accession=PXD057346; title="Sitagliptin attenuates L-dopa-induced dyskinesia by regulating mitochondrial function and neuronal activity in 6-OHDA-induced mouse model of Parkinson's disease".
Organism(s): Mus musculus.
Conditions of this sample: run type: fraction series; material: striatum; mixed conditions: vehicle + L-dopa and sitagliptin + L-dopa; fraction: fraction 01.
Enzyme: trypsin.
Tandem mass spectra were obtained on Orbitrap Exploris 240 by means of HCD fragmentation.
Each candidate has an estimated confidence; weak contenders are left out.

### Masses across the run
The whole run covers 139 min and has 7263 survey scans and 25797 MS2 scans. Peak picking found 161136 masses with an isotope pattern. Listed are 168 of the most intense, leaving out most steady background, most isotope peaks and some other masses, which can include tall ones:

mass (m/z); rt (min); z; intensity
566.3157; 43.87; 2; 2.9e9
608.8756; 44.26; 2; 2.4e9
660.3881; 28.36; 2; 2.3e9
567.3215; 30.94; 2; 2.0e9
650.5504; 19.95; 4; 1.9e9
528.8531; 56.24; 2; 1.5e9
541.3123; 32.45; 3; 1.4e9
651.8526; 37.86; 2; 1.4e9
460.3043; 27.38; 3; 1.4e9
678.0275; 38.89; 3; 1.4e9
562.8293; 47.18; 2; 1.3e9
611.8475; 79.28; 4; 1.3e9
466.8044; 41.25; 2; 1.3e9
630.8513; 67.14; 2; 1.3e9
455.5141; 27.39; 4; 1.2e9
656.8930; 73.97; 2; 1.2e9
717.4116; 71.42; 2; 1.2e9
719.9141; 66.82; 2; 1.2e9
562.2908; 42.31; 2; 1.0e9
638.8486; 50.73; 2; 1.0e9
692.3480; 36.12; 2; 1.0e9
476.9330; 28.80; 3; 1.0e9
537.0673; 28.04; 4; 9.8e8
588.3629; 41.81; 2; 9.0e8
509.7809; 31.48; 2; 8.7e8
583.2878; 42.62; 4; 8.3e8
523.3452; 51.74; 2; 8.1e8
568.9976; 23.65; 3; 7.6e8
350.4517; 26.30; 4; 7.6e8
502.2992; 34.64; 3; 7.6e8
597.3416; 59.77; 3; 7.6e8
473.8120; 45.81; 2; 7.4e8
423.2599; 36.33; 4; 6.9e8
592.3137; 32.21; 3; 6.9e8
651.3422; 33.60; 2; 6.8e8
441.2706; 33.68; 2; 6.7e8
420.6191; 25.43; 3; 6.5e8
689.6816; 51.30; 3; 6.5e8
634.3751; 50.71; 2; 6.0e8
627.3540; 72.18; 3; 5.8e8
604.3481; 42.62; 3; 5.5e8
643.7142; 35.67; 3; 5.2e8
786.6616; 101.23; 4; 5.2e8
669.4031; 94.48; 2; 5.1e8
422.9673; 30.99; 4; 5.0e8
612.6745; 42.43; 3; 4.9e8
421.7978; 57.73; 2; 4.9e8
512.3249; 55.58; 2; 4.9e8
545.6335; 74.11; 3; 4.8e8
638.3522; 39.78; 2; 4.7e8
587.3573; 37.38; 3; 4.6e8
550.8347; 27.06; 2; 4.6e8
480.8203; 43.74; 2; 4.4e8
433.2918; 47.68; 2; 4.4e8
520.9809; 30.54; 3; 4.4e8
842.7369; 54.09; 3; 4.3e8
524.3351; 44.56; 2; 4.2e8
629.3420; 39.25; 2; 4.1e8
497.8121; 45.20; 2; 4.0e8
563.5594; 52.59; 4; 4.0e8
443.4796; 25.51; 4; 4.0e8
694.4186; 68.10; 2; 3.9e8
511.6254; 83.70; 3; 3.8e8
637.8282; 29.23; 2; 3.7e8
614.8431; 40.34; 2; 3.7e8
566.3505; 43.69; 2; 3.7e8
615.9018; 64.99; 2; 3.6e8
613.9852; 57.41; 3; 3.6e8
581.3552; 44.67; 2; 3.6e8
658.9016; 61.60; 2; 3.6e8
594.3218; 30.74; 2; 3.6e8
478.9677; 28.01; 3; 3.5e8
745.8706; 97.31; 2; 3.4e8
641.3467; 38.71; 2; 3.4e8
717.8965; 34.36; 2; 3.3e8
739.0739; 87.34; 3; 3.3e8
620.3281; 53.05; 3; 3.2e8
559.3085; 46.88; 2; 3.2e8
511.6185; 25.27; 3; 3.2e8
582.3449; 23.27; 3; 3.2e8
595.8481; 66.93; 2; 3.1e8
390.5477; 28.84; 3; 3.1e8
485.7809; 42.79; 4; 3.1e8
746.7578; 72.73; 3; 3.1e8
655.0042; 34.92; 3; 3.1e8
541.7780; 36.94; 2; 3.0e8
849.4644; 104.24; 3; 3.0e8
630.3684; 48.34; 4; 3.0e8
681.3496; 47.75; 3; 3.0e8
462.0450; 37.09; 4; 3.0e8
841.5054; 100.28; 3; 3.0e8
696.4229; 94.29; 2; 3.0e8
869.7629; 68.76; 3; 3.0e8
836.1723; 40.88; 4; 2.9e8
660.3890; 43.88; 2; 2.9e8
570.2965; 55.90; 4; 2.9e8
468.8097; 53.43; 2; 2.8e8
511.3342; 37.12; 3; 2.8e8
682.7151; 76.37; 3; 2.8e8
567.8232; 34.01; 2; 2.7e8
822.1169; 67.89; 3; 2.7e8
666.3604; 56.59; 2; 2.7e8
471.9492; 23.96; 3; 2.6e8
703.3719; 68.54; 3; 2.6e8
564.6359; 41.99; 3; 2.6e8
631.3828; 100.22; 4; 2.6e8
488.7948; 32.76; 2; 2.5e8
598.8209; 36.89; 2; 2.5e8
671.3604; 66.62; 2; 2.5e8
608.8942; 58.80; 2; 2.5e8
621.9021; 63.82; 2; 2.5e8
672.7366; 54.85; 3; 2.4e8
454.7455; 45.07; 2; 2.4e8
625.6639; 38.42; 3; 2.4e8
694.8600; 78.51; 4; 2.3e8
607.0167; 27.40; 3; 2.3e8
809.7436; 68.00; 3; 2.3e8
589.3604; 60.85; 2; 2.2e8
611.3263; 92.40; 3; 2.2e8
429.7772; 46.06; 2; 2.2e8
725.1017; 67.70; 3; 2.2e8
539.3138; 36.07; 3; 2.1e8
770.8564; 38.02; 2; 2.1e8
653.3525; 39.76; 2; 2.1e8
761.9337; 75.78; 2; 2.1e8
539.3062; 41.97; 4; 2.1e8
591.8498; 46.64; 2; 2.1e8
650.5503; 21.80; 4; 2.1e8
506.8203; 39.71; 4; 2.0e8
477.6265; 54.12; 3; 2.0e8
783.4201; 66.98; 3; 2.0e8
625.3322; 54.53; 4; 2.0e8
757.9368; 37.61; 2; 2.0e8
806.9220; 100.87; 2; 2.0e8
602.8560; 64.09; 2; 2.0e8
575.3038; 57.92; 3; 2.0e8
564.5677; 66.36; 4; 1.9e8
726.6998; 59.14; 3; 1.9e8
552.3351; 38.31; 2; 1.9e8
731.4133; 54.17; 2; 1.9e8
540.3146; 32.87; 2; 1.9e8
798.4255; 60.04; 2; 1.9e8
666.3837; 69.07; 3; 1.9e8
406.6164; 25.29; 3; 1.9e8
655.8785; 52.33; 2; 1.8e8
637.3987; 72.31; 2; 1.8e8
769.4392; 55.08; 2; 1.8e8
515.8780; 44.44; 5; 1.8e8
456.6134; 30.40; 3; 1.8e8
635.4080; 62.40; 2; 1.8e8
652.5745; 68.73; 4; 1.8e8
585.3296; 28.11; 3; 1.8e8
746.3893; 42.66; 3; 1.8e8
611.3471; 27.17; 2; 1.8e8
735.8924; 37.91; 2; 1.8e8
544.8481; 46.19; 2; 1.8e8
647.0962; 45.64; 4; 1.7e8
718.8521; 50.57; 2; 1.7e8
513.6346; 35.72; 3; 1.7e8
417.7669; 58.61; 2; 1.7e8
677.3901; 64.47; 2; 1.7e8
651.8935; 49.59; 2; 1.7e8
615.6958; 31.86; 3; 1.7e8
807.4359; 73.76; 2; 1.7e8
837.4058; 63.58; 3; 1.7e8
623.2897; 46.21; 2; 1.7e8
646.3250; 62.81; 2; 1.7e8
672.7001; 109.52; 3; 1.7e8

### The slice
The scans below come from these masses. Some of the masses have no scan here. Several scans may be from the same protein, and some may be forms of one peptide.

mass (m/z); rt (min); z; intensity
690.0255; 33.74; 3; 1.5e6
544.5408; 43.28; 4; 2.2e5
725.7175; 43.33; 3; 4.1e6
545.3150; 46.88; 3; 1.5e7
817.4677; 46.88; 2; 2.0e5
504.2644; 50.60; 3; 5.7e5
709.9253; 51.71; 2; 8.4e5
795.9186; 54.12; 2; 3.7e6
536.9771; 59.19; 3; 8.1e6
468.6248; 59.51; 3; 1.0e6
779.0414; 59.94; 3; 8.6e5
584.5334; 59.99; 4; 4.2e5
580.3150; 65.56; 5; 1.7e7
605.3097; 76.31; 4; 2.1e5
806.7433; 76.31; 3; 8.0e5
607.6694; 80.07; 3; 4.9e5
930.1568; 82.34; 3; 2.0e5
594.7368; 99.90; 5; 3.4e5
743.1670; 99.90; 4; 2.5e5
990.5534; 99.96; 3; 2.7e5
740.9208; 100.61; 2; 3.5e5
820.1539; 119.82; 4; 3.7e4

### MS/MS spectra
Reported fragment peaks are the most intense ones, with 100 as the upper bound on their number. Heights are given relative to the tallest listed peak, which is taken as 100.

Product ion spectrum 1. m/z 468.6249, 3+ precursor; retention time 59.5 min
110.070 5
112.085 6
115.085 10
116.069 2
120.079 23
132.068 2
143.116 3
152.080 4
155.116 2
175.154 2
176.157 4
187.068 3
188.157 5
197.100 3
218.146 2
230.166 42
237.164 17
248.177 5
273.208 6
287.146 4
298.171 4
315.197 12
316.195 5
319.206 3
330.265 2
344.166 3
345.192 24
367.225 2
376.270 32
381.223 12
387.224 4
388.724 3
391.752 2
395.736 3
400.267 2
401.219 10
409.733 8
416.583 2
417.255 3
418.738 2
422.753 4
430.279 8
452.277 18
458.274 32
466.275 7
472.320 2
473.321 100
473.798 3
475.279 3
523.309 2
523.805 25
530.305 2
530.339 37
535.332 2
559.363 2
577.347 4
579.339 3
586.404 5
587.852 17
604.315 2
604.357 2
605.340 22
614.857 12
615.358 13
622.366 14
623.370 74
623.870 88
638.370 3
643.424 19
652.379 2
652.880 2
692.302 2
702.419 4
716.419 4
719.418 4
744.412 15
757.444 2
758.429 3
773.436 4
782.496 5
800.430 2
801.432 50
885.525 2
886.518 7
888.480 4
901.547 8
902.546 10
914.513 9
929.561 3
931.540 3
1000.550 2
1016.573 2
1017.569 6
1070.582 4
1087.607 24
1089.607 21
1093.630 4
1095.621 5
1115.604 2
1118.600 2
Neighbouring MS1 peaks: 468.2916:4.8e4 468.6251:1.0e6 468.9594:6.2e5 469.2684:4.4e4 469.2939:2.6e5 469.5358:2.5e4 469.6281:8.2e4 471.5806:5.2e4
Call: (+229.16)-DLFRGLPK(+229.16)
Est. probability: 99%
Could also be: none in contention
Protein: Mannosyl-oligosaccharide 1,2-alpha-mannosidase IA (Man1a1, P45700)
Explained peaks:
112.085: imm(R-NH3)
120.079: imm(F)
230.166: whole tag
237.164: y2^2+
345.192: b1
376.270: y1
381.223: b4^2+
391.752: y5-NH3^2+
400.267: y5^2+
401.219: b5-NH3^2+
409.733: b5^2+
417.255: internal LFR
430.279: a2
458.274: b2
466.275: b6^2+
473.321: y2
473.798: y6^2+
530.339: y7^2+
577.347: a3
586.404: y3
605.340: b3
643.424: y4
744.412: b4-NH3
782.496: y5-NH3
801.432: b5-NH3
914.513: b6-NH3
929.561: y6-NH3
931.540: b6

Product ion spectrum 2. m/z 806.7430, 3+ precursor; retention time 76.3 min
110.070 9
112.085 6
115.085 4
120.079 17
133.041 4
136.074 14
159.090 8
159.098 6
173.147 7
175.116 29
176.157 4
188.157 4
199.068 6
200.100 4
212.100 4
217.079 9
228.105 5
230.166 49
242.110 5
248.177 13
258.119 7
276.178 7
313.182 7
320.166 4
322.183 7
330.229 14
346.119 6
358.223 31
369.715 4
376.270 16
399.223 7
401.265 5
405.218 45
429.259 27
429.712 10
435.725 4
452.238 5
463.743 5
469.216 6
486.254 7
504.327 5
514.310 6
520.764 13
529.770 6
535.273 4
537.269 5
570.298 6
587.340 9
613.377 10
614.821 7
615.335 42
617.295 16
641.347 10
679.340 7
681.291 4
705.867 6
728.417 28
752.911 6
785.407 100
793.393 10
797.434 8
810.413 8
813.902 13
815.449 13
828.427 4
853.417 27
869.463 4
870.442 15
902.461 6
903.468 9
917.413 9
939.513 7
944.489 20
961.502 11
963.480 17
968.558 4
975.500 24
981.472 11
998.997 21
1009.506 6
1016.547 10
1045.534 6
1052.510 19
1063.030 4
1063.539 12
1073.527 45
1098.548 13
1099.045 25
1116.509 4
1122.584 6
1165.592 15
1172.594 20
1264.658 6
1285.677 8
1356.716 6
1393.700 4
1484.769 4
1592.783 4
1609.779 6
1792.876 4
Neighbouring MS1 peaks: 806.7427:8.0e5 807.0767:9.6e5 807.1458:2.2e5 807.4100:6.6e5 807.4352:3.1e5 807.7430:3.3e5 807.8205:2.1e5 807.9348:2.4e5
Call: (+229.16)-QAWLSEEVLAQPRPDM(+15.99)FR
Est. probability: 99%
Could also be: none in contention
Protein: Regulator of G-protein signaling 14 (Rgs14, P97492)
Explained peaks:
112.085: imm(R-NH3)
120.079: imm(F)
159.090: imm(W)
175.116: y1
230.166: whole tag
313.182: internal LAQ
322.183: y2
330.229: a1
346.119: internal SEE
358.223: b1
401.265: a2
405.218: y3-CH4SO
429.259: b2
469.216: y3
587.340: a3
615.335: b3
617.295: y5-CH4SO
681.291: y5
728.417: b4
785.407: p-CH4SO^3+
797.434: b5-H2O
815.449: b5
869.463: b13^2+
870.442: y7-CH4SO
917.413: y7-NH3
944.489: b6
975.500: b15^2+
1045.534: a7
1073.527: b7
1116.509: y9-NH3
1172.594: b8
1285.677: b9
1356.716: b10
1484.769: b11

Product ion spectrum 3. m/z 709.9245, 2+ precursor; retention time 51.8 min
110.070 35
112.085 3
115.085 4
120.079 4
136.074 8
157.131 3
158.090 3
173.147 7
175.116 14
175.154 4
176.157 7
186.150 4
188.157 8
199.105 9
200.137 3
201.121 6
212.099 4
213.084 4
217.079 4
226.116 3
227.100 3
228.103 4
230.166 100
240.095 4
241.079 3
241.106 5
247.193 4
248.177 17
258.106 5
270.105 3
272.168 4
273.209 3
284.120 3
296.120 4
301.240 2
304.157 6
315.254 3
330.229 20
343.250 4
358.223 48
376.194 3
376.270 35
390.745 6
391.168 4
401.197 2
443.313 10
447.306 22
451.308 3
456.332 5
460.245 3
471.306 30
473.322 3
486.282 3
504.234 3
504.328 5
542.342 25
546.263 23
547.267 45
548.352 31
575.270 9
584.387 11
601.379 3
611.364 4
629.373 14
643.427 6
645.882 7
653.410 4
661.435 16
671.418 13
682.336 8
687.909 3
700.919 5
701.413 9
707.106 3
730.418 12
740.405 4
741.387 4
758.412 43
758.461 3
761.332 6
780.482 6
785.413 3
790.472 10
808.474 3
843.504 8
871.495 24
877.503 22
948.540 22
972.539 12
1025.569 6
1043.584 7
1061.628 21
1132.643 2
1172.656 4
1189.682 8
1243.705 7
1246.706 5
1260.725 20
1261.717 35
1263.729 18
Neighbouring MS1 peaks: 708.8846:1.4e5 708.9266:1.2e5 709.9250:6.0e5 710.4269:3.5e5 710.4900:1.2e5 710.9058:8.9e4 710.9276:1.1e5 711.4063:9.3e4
Call: (+229.16)-QLASEITAK(+229.16)
Est. probability: 99%
Could also be: none in contention
Protein: Clusterin-associated protein 1 (Cluap1, Q8R3P7)
Explained peaks:
217.079: internal SE
230.166: whole tag
330.229: a1
358.223: b1
376.270: y1
401.197: internal LASE
443.313: a2
447.306: y2
471.306: b2
542.342: b3
548.352: y3
601.379: a4
611.364: b4-H2O
629.373: b4
643.427: y4-H2O
661.435: y4
700.919: p-H2O^2+
701.413: p-NH3^2+
730.418: a5
740.405: b5-H2O
741.387: b5-NH3
758.412: b5
790.472: y5
843.504: a6
871.495: b6
877.503: y6
948.540: y7
972.539: b7
1025.569: b8-H2O
1043.584: b8
1061.628: y8

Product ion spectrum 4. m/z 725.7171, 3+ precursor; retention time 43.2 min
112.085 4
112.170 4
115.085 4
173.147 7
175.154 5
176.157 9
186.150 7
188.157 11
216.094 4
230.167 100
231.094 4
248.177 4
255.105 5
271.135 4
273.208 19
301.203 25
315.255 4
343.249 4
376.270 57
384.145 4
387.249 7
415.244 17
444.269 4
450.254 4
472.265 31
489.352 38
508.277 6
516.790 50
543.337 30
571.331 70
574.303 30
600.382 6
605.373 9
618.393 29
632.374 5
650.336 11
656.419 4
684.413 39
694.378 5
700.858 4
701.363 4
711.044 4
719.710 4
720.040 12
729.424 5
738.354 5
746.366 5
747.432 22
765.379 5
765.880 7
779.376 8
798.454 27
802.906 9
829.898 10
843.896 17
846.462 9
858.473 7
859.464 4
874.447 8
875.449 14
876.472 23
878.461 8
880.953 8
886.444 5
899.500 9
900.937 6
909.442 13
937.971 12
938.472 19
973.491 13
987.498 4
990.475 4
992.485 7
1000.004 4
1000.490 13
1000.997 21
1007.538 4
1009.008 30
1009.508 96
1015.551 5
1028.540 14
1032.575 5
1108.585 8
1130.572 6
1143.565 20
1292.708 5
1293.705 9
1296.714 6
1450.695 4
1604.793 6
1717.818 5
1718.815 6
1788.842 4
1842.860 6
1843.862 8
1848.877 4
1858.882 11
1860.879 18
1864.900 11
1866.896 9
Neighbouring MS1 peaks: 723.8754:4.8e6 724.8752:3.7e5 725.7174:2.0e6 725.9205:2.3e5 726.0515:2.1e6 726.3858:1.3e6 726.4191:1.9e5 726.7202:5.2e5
Call: (+229.16)-ANGVLNTEDREEEIK(+229.16)
Est. probability: 99%
Could also be: none in contention
Protein: ERC protein 2 (Erc2, Q6PH08)
Explained peaks:
112.085: imm(R-NH3)
216.094: internal NT
230.167: whole tag
231.094: internal TE
271.135: internal NGV
273.208: a1
301.203: b1
376.270: y1
387.249: a2
415.244: b2
444.269: a3
472.265: b3
489.352: y2
508.277: y6-NH3^2+
516.790: y6^2+
543.337: a4
571.331: b4
574.303: y7^2+
600.382: y3-H2O
618.393: y3
650.336: b10^2+
656.419: a5
684.413: b5
719.710: p-H2O^3+
720.040: p-NH3^3+
729.424: y4-H2O
746.366: y10^2+
747.432: y4
779.376: b12^2+
798.454: b6
802.906: y11^2+
843.896: b13^2+
876.472: y5
880.953: y13^2+
899.500: b7
937.971: y14^2+
938.472: y14^2+ isotope
1015.551: y6-NH3
1028.540: b8
1032.575: y6
1130.572: y7-NH3
1143.565: b9
1604.793: y11

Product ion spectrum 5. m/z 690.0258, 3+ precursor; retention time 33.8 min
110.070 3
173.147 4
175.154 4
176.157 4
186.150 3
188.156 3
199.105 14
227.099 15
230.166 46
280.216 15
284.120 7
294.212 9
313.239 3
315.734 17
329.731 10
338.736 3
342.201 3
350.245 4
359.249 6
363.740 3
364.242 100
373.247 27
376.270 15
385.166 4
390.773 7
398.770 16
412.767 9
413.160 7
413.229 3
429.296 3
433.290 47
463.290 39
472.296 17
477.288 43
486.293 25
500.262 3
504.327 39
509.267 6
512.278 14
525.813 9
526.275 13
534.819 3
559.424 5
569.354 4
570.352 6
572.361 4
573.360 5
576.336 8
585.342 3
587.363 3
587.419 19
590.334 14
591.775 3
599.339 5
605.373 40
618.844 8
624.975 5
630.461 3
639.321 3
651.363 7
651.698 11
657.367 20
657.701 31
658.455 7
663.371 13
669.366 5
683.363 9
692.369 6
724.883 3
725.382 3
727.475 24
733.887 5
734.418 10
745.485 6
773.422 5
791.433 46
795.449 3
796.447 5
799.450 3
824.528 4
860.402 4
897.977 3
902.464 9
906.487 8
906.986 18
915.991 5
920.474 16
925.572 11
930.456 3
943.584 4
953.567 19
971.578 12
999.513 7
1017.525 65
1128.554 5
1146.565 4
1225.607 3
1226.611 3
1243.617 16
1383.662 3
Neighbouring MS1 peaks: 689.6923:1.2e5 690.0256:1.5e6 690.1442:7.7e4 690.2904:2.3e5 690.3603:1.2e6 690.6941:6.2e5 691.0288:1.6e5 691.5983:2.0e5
Call: none found

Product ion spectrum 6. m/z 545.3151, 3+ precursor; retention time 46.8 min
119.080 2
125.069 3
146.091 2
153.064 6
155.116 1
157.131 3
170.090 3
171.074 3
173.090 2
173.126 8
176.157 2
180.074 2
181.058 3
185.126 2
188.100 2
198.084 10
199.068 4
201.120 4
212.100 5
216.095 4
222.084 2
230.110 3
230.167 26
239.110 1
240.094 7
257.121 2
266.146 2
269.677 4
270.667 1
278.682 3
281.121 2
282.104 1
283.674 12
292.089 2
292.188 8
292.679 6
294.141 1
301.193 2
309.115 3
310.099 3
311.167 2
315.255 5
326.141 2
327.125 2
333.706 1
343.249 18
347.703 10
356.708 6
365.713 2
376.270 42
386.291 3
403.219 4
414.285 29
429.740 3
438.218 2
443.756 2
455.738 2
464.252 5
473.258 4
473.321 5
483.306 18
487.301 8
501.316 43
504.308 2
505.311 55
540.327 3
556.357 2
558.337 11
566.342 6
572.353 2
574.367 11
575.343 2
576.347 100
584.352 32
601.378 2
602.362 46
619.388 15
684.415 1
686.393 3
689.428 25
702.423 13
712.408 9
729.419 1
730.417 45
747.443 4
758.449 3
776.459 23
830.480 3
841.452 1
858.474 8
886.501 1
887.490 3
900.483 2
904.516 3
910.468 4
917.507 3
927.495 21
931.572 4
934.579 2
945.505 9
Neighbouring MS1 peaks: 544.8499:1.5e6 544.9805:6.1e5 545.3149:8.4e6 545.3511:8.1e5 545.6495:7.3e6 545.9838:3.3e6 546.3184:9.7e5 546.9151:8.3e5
Call: (+229.16)-LASTQQSLAEK(+229.16)
Est. probability: 99%
Could also be: none in contention
Protein: ERC protein 2 (Erc2, Q6PH08)
Explained peaks:
157.131: internal LA-CO
173.126: internal SL-CO
185.126: internal LA
188.100: internal QS-CO
198.084: internal QS-H2O
201.120: internal SL
212.100: internal TQ-H2O
216.095: internal QS
230.110: internal TQ
230.167: whole tag
257.121: internal QQ
315.255: a1
343.249: b1
376.270: y1
386.291: a2
414.285: b2
443.756: y6-H2O^2+
473.321: a3
483.306: b3-H2O
487.301: y2-H2O
501.316: b3
505.311: y2
558.337: y3-H2O
574.367: a4
576.347: y3
584.352: b4-H2O
602.362: b4
689.428: y4
702.423: a5
712.408: b5-H2O
730.417: b5
758.449: y5-H2O
776.459: y5
830.480: a6
841.452: b6-NH3
858.474: b6
886.501: y6-H2O
887.490: y6-NH3
904.516: y6
917.507: a7
927.495: b7-H2O
945.505: b7

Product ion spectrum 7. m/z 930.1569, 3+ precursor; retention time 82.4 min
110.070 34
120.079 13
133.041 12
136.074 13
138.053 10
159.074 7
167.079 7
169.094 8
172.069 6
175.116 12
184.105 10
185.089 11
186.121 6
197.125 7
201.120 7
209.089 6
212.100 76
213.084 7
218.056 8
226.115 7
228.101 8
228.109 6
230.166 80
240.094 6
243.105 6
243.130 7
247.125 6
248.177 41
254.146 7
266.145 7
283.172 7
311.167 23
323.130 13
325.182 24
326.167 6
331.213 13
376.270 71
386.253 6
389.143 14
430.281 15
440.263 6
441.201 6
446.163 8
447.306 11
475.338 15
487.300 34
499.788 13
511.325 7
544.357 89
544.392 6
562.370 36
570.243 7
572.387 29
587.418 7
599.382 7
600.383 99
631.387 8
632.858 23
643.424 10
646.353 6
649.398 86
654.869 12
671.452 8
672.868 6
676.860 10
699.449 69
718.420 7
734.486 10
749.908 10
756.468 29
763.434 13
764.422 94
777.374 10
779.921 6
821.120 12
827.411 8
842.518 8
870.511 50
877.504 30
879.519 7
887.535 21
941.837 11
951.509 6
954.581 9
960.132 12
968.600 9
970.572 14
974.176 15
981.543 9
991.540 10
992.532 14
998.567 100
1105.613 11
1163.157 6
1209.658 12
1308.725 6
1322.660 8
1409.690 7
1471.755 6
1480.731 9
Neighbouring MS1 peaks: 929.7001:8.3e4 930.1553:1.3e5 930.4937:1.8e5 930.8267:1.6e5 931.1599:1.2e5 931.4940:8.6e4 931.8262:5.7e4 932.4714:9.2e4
Call: (+229.16)-TVGIVGNQPNVASGC(+57.02)LDIN(+0.98)SSVK(+229.16)
Est. probability: 98%
Could also be: none in contention
Protein: Propionyl-CoA carboxylase beta chain, mitochondrial (Pccb, Q99MN9)
Explained peaks:
133.041: imm(C(cam))
159.074: internal AS
172.069: internal GN
184.105: internal PN-CO
212.100: internal PN
218.056: internal GC(+57.02)
226.115: internal QP
230.166: whole tag
243.105: internal NQ
311.167: internal PNV
331.213: b1
376.270: y1
389.143: internal C(+57.02)LD
430.281: b2
446.163: internal GC(+57.02)LD
475.338: y2
487.300: b3
544.357: y3-H2O
562.370: y3
572.387: a4
600.383: b4
631.387: y4-H2O
649.398: y4
671.452: a5
699.449: b5
756.468: b6
764.422: y5
842.518: a7
870.511: b7
877.504: y6
970.572: a8
981.543: b8-NH3
992.532: y7
998.567: b8
1105.613: y8
1209.658: b10
1308.725: b11
1322.660: y10
1409.690: y11
1480.731: y12

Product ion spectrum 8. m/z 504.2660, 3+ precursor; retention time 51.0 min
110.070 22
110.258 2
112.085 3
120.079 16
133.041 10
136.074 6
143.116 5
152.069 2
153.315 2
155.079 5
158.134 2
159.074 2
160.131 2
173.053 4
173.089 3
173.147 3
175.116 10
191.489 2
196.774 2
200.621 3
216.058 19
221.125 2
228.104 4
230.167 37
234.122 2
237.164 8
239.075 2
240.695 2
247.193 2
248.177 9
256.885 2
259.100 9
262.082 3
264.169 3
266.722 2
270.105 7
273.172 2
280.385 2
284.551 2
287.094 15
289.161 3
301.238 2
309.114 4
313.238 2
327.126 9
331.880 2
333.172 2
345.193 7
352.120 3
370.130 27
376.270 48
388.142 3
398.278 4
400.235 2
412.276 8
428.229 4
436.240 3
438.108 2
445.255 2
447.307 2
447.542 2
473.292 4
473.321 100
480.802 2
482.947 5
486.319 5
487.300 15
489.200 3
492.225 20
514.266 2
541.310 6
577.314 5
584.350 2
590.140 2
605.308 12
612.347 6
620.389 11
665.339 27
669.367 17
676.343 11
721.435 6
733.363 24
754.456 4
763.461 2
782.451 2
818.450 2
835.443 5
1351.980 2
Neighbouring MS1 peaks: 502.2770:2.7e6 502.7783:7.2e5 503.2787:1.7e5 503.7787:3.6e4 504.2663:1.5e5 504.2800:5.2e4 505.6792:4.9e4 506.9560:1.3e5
Call: (+229.16)-DM(+15.99)LAGIC(+57.02)EK(+229.16)
Est. probability: 99%
Could also be: none in contention
Protein: Regulator of G-protein signaling 14 (Rgs14, P97492)
Explained peaks:
133.041: imm(C(cam))
230.167: whole tag
333.172: y3^2+
345.193: b1
376.270: y1
428.229: b2-CH4SO
487.300: y2-H2O
492.225: b2
541.310: b3-CH4SO
577.314: a3
605.308: b3
612.347: b4-CH4SO
665.339: y3
669.367: b5-CH4SO
676.343: b4
733.363: b5
782.451: b6-CH4SO
835.443: y5

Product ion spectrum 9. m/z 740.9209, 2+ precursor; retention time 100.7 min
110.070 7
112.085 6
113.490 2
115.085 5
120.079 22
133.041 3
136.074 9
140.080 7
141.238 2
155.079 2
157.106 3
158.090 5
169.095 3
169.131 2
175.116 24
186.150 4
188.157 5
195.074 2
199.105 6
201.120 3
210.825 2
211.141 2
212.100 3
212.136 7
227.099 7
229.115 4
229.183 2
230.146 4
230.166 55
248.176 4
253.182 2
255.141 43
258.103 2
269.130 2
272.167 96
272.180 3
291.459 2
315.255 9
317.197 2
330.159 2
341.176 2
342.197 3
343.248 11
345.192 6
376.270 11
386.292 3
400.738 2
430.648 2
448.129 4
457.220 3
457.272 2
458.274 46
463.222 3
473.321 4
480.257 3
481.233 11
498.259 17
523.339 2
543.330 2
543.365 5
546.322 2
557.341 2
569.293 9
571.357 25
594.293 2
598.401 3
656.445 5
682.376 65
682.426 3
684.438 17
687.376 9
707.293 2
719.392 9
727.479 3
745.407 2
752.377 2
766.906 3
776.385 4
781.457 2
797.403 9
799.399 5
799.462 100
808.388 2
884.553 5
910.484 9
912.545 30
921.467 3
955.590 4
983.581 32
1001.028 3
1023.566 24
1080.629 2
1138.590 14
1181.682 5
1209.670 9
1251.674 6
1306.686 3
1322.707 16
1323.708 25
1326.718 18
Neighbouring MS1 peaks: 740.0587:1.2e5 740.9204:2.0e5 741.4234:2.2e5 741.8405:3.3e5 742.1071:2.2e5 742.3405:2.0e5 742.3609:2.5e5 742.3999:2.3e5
Call: (+229.16)-LDLLDLAPEPR
Est. probability: 99%
Could also be: none in contention
Protein: Beta-1,4 N-acetylgalactosaminyltransferase 1 (B4galnt1, Q09200)
Explained peaks:
112.085: imm(R-NH3)
157.106: y1-H2O
158.090: y1-NH3
169.095: internal AP
175.116: y1
199.105: internal PE-CO
201.120: internal DL-CO
227.099: internal PE
229.115: internal DL
230.166: whole tag
255.141: y2-NH3
272.167: y2
315.255: a1
342.197: internal DLL
343.248: b1
457.220: internal DLLD
458.274: b2
481.233: y4-NH3
498.259: y4
543.365: a3
569.293: y5
571.357: b3
656.445: a4
682.376: y6
684.438: b4
781.457: b5-H2O
797.403: y7
799.462: b5
884.553: a6
910.484: y8
912.545: b6
955.590: a7
983.581: b7
1023.566: y9
1080.629: b8
1138.590: y10
1181.682: a9
1209.670: b9

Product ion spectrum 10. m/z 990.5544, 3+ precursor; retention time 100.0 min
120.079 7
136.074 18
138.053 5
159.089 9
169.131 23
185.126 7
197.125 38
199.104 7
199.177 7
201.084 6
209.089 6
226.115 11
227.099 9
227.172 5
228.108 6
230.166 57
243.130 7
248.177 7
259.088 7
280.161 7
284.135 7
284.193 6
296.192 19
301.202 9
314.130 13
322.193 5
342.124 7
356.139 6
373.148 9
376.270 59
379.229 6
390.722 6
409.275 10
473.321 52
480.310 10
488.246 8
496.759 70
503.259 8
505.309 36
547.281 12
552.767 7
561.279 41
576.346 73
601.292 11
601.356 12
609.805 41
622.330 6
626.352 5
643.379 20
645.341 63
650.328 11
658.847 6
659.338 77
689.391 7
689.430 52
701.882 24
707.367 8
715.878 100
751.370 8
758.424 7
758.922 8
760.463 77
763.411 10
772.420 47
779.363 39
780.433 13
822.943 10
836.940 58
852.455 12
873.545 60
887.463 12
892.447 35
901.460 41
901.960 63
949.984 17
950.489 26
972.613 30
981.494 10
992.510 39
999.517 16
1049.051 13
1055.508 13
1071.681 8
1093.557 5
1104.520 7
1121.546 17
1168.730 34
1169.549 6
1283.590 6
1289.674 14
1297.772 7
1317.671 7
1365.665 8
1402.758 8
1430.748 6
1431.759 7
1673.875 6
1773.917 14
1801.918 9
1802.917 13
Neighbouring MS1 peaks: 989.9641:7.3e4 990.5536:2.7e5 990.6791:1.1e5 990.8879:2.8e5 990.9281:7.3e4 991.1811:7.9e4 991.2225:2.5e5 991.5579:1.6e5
Call: (+229.16)-AWRHPDEPVLLEEPVVLALAEK(+229.16)
Est. probability: 99%
Could also be: none in contention
Protein: Aldo-keto reductase family 1 member A1 (Akr1a1, Q9JII6)
Explained peaks:
159.089: imm(W)
169.131: internal PV-CO
185.126: internal LA
197.125: internal PV
199.104: internal EP-CO
199.177: internal LL-CO
201.084: internal AE
209.089: internal EP-H2O
227.099: internal EP
227.172: internal LL
230.166: whole tag
243.130: internal LE
259.088: internal EE
280.161: y3-NH3^2+
284.193: internal VLA
296.192: internal PVV
301.202: b1
322.193: b3^2+
342.124: internal PDE
356.139: internal EEP
376.270: y1
390.722: b4^2+
409.275: internal PVVL
480.310: internal PVVLA
488.246: b6-NH3^2+
496.759: b6^2+
505.309: y2
552.767: b7-NH3^2+
561.279: b7^2+
576.346: y3
601.292: b8-NH3^2+
609.805: b8^2+
626.352: b3-NH3
643.379: b3
650.328: b9-H2O^2+
659.338: b9^2+
689.430: y4
707.367: b10-NH3^2+
715.878: b10^2+
760.463: y5
763.411: b4-NH3
772.420: b11^2+
780.433: b4
836.940: b12^2+
873.545: y6
892.447: b13-H2O^2+
901.460: b13^2+
901.960: b13^2+ isotope
949.984: b14^2+
950.489: b14^2+ isotope
972.613: y7
992.510: b6
999.517: b15^2+
1049.051: b16^2+
1071.681: y8
1093.557: a7
1104.520: b7-NH3
1121.546: b7
1168.730: y9
1289.674: a9
1297.772: y10
1317.671: b9
1402.758: a10
1430.748: b10
1431.759: b10 isotope
1773.917: a13
1801.918: b13
1802.917: b13 isotope

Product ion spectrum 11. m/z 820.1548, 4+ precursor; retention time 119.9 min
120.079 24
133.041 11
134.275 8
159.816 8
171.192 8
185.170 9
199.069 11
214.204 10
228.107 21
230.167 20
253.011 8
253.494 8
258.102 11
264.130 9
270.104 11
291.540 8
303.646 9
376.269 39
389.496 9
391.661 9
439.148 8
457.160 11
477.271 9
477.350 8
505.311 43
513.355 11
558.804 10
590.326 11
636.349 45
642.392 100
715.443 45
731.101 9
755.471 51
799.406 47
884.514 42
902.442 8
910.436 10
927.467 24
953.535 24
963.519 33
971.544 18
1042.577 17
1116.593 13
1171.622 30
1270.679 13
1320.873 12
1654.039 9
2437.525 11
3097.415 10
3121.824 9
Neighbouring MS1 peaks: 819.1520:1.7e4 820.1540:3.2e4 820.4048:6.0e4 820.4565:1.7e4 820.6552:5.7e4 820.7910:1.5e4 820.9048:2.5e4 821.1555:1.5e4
Call: (+229.16)-GILEIESAEVSGNSEVC(+57.02)SFLQYMEK(+229.16)
Est. probability: 90%
Could also be: none in contention
Protein: FYVE, RhoGEF and PH domain-containing protein 4 (Fgd4, Q91ZT5)
Explained peaks:
120.079: imm(F)
133.041: imm(C(cam))
230.167: whole tag
376.269: y1
505.311: y2
513.355: b3
636.349: y3
642.392: b4
755.471: b5
799.406: y4
884.514: b6
910.436: y5-NH3
927.467: y5
953.535: b7-H2O
971.544: b7
1042.577: b8
1171.622: b9
1270.679: b10

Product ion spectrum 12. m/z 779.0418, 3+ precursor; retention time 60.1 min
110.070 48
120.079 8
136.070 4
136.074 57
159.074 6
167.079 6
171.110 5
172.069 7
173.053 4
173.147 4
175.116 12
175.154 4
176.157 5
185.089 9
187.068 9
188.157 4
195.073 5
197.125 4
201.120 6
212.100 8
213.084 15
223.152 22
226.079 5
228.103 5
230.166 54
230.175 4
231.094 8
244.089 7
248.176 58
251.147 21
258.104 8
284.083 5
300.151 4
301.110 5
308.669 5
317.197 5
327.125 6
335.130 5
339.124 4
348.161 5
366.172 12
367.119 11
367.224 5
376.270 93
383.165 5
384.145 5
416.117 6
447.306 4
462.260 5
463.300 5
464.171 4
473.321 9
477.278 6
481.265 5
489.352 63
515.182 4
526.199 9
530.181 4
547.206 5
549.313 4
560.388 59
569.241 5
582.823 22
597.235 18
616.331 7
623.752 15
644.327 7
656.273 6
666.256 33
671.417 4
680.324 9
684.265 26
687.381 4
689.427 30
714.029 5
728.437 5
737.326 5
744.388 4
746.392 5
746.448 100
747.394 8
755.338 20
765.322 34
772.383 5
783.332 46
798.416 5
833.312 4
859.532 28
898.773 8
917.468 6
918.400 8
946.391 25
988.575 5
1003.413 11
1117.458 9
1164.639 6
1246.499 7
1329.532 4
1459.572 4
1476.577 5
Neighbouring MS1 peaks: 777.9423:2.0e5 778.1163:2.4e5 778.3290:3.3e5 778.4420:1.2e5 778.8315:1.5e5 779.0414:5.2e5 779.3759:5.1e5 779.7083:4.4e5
Call: HIDC(+57.02)ASVYGNETEIGEALK(+229.16)
Est. probability: 99%
Could also be: none in contention
Protein: Aldo-keto reductase family 1 member A1 (Akr1a1, Q9JII6)
Explained peaks:
110.070: imm(H)
136.074: imm(Y)
159.074: internal AS
171.110: internal IG
172.069: internal GN
187.068: internal GE
213.084: internal ET-H2O
223.152: a2
226.079: internal NE-H2O
230.166: whole tag
231.094: internal ET
244.089: internal NE
251.147: b2
258.104: internal GEA
300.151: internal EIG
301.110: internal GNE
335.130: internal YGN
348.161: b3-H2O
366.172: b3
376.270: y1
383.165: b7-H2O^2+
464.171: internal YGNE
489.352: y2
526.199: b4
560.388: y3
569.241: a5
597.235: b5
623.752: b11^2+
656.273: a6
666.256: b6-H2O
671.417: y4-H2O
684.265: b6
689.427: y4
728.437: y5-H2O
746.448: y5
755.338: a7
765.322: b7-H2O
783.332: b7
859.532: y6
918.400: a8
946.391: b8
988.575: y7
1003.413: b9
1117.458: b10
1246.499: b11
1329.532: b12-H2O
1476.577: b13

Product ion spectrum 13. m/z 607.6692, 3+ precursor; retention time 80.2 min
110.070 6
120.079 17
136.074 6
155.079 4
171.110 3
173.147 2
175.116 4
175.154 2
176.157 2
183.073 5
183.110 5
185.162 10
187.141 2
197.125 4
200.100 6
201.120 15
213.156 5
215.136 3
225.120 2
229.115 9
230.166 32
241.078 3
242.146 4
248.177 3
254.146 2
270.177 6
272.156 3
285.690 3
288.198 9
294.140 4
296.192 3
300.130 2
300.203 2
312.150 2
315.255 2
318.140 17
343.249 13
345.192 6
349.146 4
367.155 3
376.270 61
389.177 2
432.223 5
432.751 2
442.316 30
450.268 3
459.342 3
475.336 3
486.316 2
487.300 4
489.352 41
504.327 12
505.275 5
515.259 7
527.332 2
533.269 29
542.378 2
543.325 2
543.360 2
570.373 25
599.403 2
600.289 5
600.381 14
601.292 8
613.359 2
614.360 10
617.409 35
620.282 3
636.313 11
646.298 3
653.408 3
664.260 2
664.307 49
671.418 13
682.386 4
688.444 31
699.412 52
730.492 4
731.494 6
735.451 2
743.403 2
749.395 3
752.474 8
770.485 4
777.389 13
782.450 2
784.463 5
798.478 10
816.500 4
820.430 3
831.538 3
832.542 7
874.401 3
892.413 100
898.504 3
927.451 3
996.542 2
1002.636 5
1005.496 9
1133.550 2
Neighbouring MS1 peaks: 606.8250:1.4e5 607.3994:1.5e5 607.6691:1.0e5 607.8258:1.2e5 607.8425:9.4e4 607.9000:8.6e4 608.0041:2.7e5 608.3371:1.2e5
Call: (+229.16)-DSTMLDLQAQLK(+229.16)
Est. probability: 99%
Could also be: none in contention
Protein: ERC protein 2 (Erc2, Q6PH08)
Explained peaks:
200.100: internal QA
201.120: internal LD-CO
229.115: internal LD
230.166: whole tag
242.146: internal LQ
345.192: b1
376.270: y1
432.223: b2
489.352: y2
505.275: a3
515.259: b3-H2O
533.269: b3
600.381: y3-NH3
617.409: y3
636.313: a4
646.298: b4-H2O
664.307: b4
671.418: y4-NH3
688.444: y4
749.395: a5
777.389: b5
816.500: y5
874.401: b6-H2O
892.413: b6
1005.496: b7
1133.550: b8

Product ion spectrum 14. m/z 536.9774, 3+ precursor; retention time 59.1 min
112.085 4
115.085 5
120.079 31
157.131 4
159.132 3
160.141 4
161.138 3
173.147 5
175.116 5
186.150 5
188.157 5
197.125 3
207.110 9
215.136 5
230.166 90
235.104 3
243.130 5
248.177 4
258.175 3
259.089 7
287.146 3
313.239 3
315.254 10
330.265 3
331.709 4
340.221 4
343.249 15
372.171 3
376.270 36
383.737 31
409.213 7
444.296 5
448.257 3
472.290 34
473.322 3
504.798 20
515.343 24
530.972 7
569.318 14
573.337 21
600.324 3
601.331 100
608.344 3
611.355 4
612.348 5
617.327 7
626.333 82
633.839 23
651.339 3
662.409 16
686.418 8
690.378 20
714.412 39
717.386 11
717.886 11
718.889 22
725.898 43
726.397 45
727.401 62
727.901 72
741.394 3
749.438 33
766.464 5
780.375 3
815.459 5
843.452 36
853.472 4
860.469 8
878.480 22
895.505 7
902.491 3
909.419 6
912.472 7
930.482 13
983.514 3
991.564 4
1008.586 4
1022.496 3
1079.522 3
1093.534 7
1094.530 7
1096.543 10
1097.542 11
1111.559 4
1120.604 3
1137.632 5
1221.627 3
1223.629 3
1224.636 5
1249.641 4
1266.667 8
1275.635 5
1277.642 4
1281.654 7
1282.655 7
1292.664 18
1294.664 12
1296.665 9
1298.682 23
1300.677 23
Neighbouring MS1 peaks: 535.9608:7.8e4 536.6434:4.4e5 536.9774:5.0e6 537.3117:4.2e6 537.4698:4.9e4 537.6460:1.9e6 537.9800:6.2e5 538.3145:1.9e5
Call: (+229.16)-LEEIESFRK(+229.16)
Est. probability: 99%
Could also be: none in contention
Protein: ERC protein 2 (Erc2, Q6PH08)
Explained peaks:
112.085: imm(R-NH3)
120.079: imm(F)
207.110: internal SF-CO
215.136: internal EI-CO
230.166: whole tag
235.104: internal SF
243.130: internal EI
258.175: y2-NH3^2+
259.089: internal EE
315.254: a1
331.709: y3-NH3^2+
340.221: y3^2+
343.249: b1
372.171: internal EEI
376.270: y1
383.737: y4^2+
444.296: a2
448.257: y5^2+
472.290: b2
504.798: y6^2+
515.343: y2-NH3
530.972: p-H2O^3+
569.318: y7^2+
573.337: a3
601.331: b3
617.327: b8^2+
633.839: y8^2+
662.409: y3-NH3
686.418: a4
714.412: b4
749.438: y4-NH3
766.464: y4
815.459: a5
843.452: b5
878.480: y5-NH3
895.505: y5
902.491: a6
912.472: b6-H2O
930.482: b6
991.564: y6-NH3
1008.586: y6
1120.604: y7-NH3
1137.632: y7
1249.641: y8-NH3
1266.667: y8

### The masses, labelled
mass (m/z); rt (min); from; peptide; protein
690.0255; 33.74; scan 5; unknown; -
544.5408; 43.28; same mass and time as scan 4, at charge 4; (+229.16)-ANGVLNTEDREEEIK(+229.16); Erc2
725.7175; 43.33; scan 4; (+229.16)-ANGVLNTEDREEEIK(+229.16); Erc2
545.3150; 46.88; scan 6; (+229.16)-LASTQQSLAEK(+229.16); Erc2
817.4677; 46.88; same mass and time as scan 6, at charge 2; (+229.16)-LASTQQSLAEK(+229.16); Erc2
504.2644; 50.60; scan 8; (+229.16)-DM(+15.99)LAGIC(+57.02)EK(+229.16); Rgs14
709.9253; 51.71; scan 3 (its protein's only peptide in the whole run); (+229.16)-QLASEITAK(+229.16); Cluap1 (rests on one peptide)
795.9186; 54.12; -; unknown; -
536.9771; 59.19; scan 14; (+229.16)-LEEIESFRK(+229.16); Erc2
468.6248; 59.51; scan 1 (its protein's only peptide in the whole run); (+229.16)-DLFRGLPK(+229.16); Man1a1 (rests on one peptide)
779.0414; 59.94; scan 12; HIDC(+57.02)ASVYGNETEIGEALK(+229.16); Akr1a1
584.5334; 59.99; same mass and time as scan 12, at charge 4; HIDC(+57.02)ASVYGNETEIGEALK(+229.16); Akr1a1
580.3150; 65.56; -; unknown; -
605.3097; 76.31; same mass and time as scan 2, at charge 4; (+229.16)-QAWLSEEVLAQPRPDM(+15.99)FR; Rgs14
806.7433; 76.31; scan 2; (+229.16)-QAWLSEEVLAQPRPDM(+15.99)FR; Rgs14
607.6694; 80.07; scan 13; (+229.16)-DSTMLDLQAQLK(+229.16); Erc2
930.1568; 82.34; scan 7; (+229.16)-TVGIVGNQPNVASGC(+57.02)LDIN(+0.98)SSVK(+229.16); Pccb
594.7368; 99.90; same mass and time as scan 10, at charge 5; (+229.16)-AWRHPDEPVLLEEPVVLALAEK(+229.16); Akr1a1
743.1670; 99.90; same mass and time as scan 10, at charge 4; (+229.16)-AWRHPDEPVLLEEPVVLALAEK(+229.16); Akr1a1
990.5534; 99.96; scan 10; (+229.16)-AWRHPDEPVLLEEPVVLALAEK(+229.16); Akr1a1
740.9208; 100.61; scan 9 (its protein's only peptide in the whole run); (+229.16)-LDLLDLAPEPR; B4galnt1 (rests on one peptide)
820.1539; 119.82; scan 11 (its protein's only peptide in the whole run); (+229.16)-GILEIESAEVSGNSEVC(+57.02)SFLQYMEK(+229.16); Fgd4 (rests on one peptide)

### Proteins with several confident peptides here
- Scans 2 and 8: 2 peptides of Regulator of G-protein signaling 14 (Rgs14, P97492). These scans cover residues 139-156 and 327-335 of its 547 residues.
- Scans 4, 6, 13 and 14: 4 peptides of ERC protein 2 (Erc2, Q6PH08). These scans cover residues 144-155, 406-420, 612-620 and 823-833 of its 957 residues.
- Scans 10 and 12: 2 peptides of Aldo-keto reductase family 1 member A1 (Akr1a1, Q9JII6). These scans cover residues 43-61 and 219-240 of its 325 residues.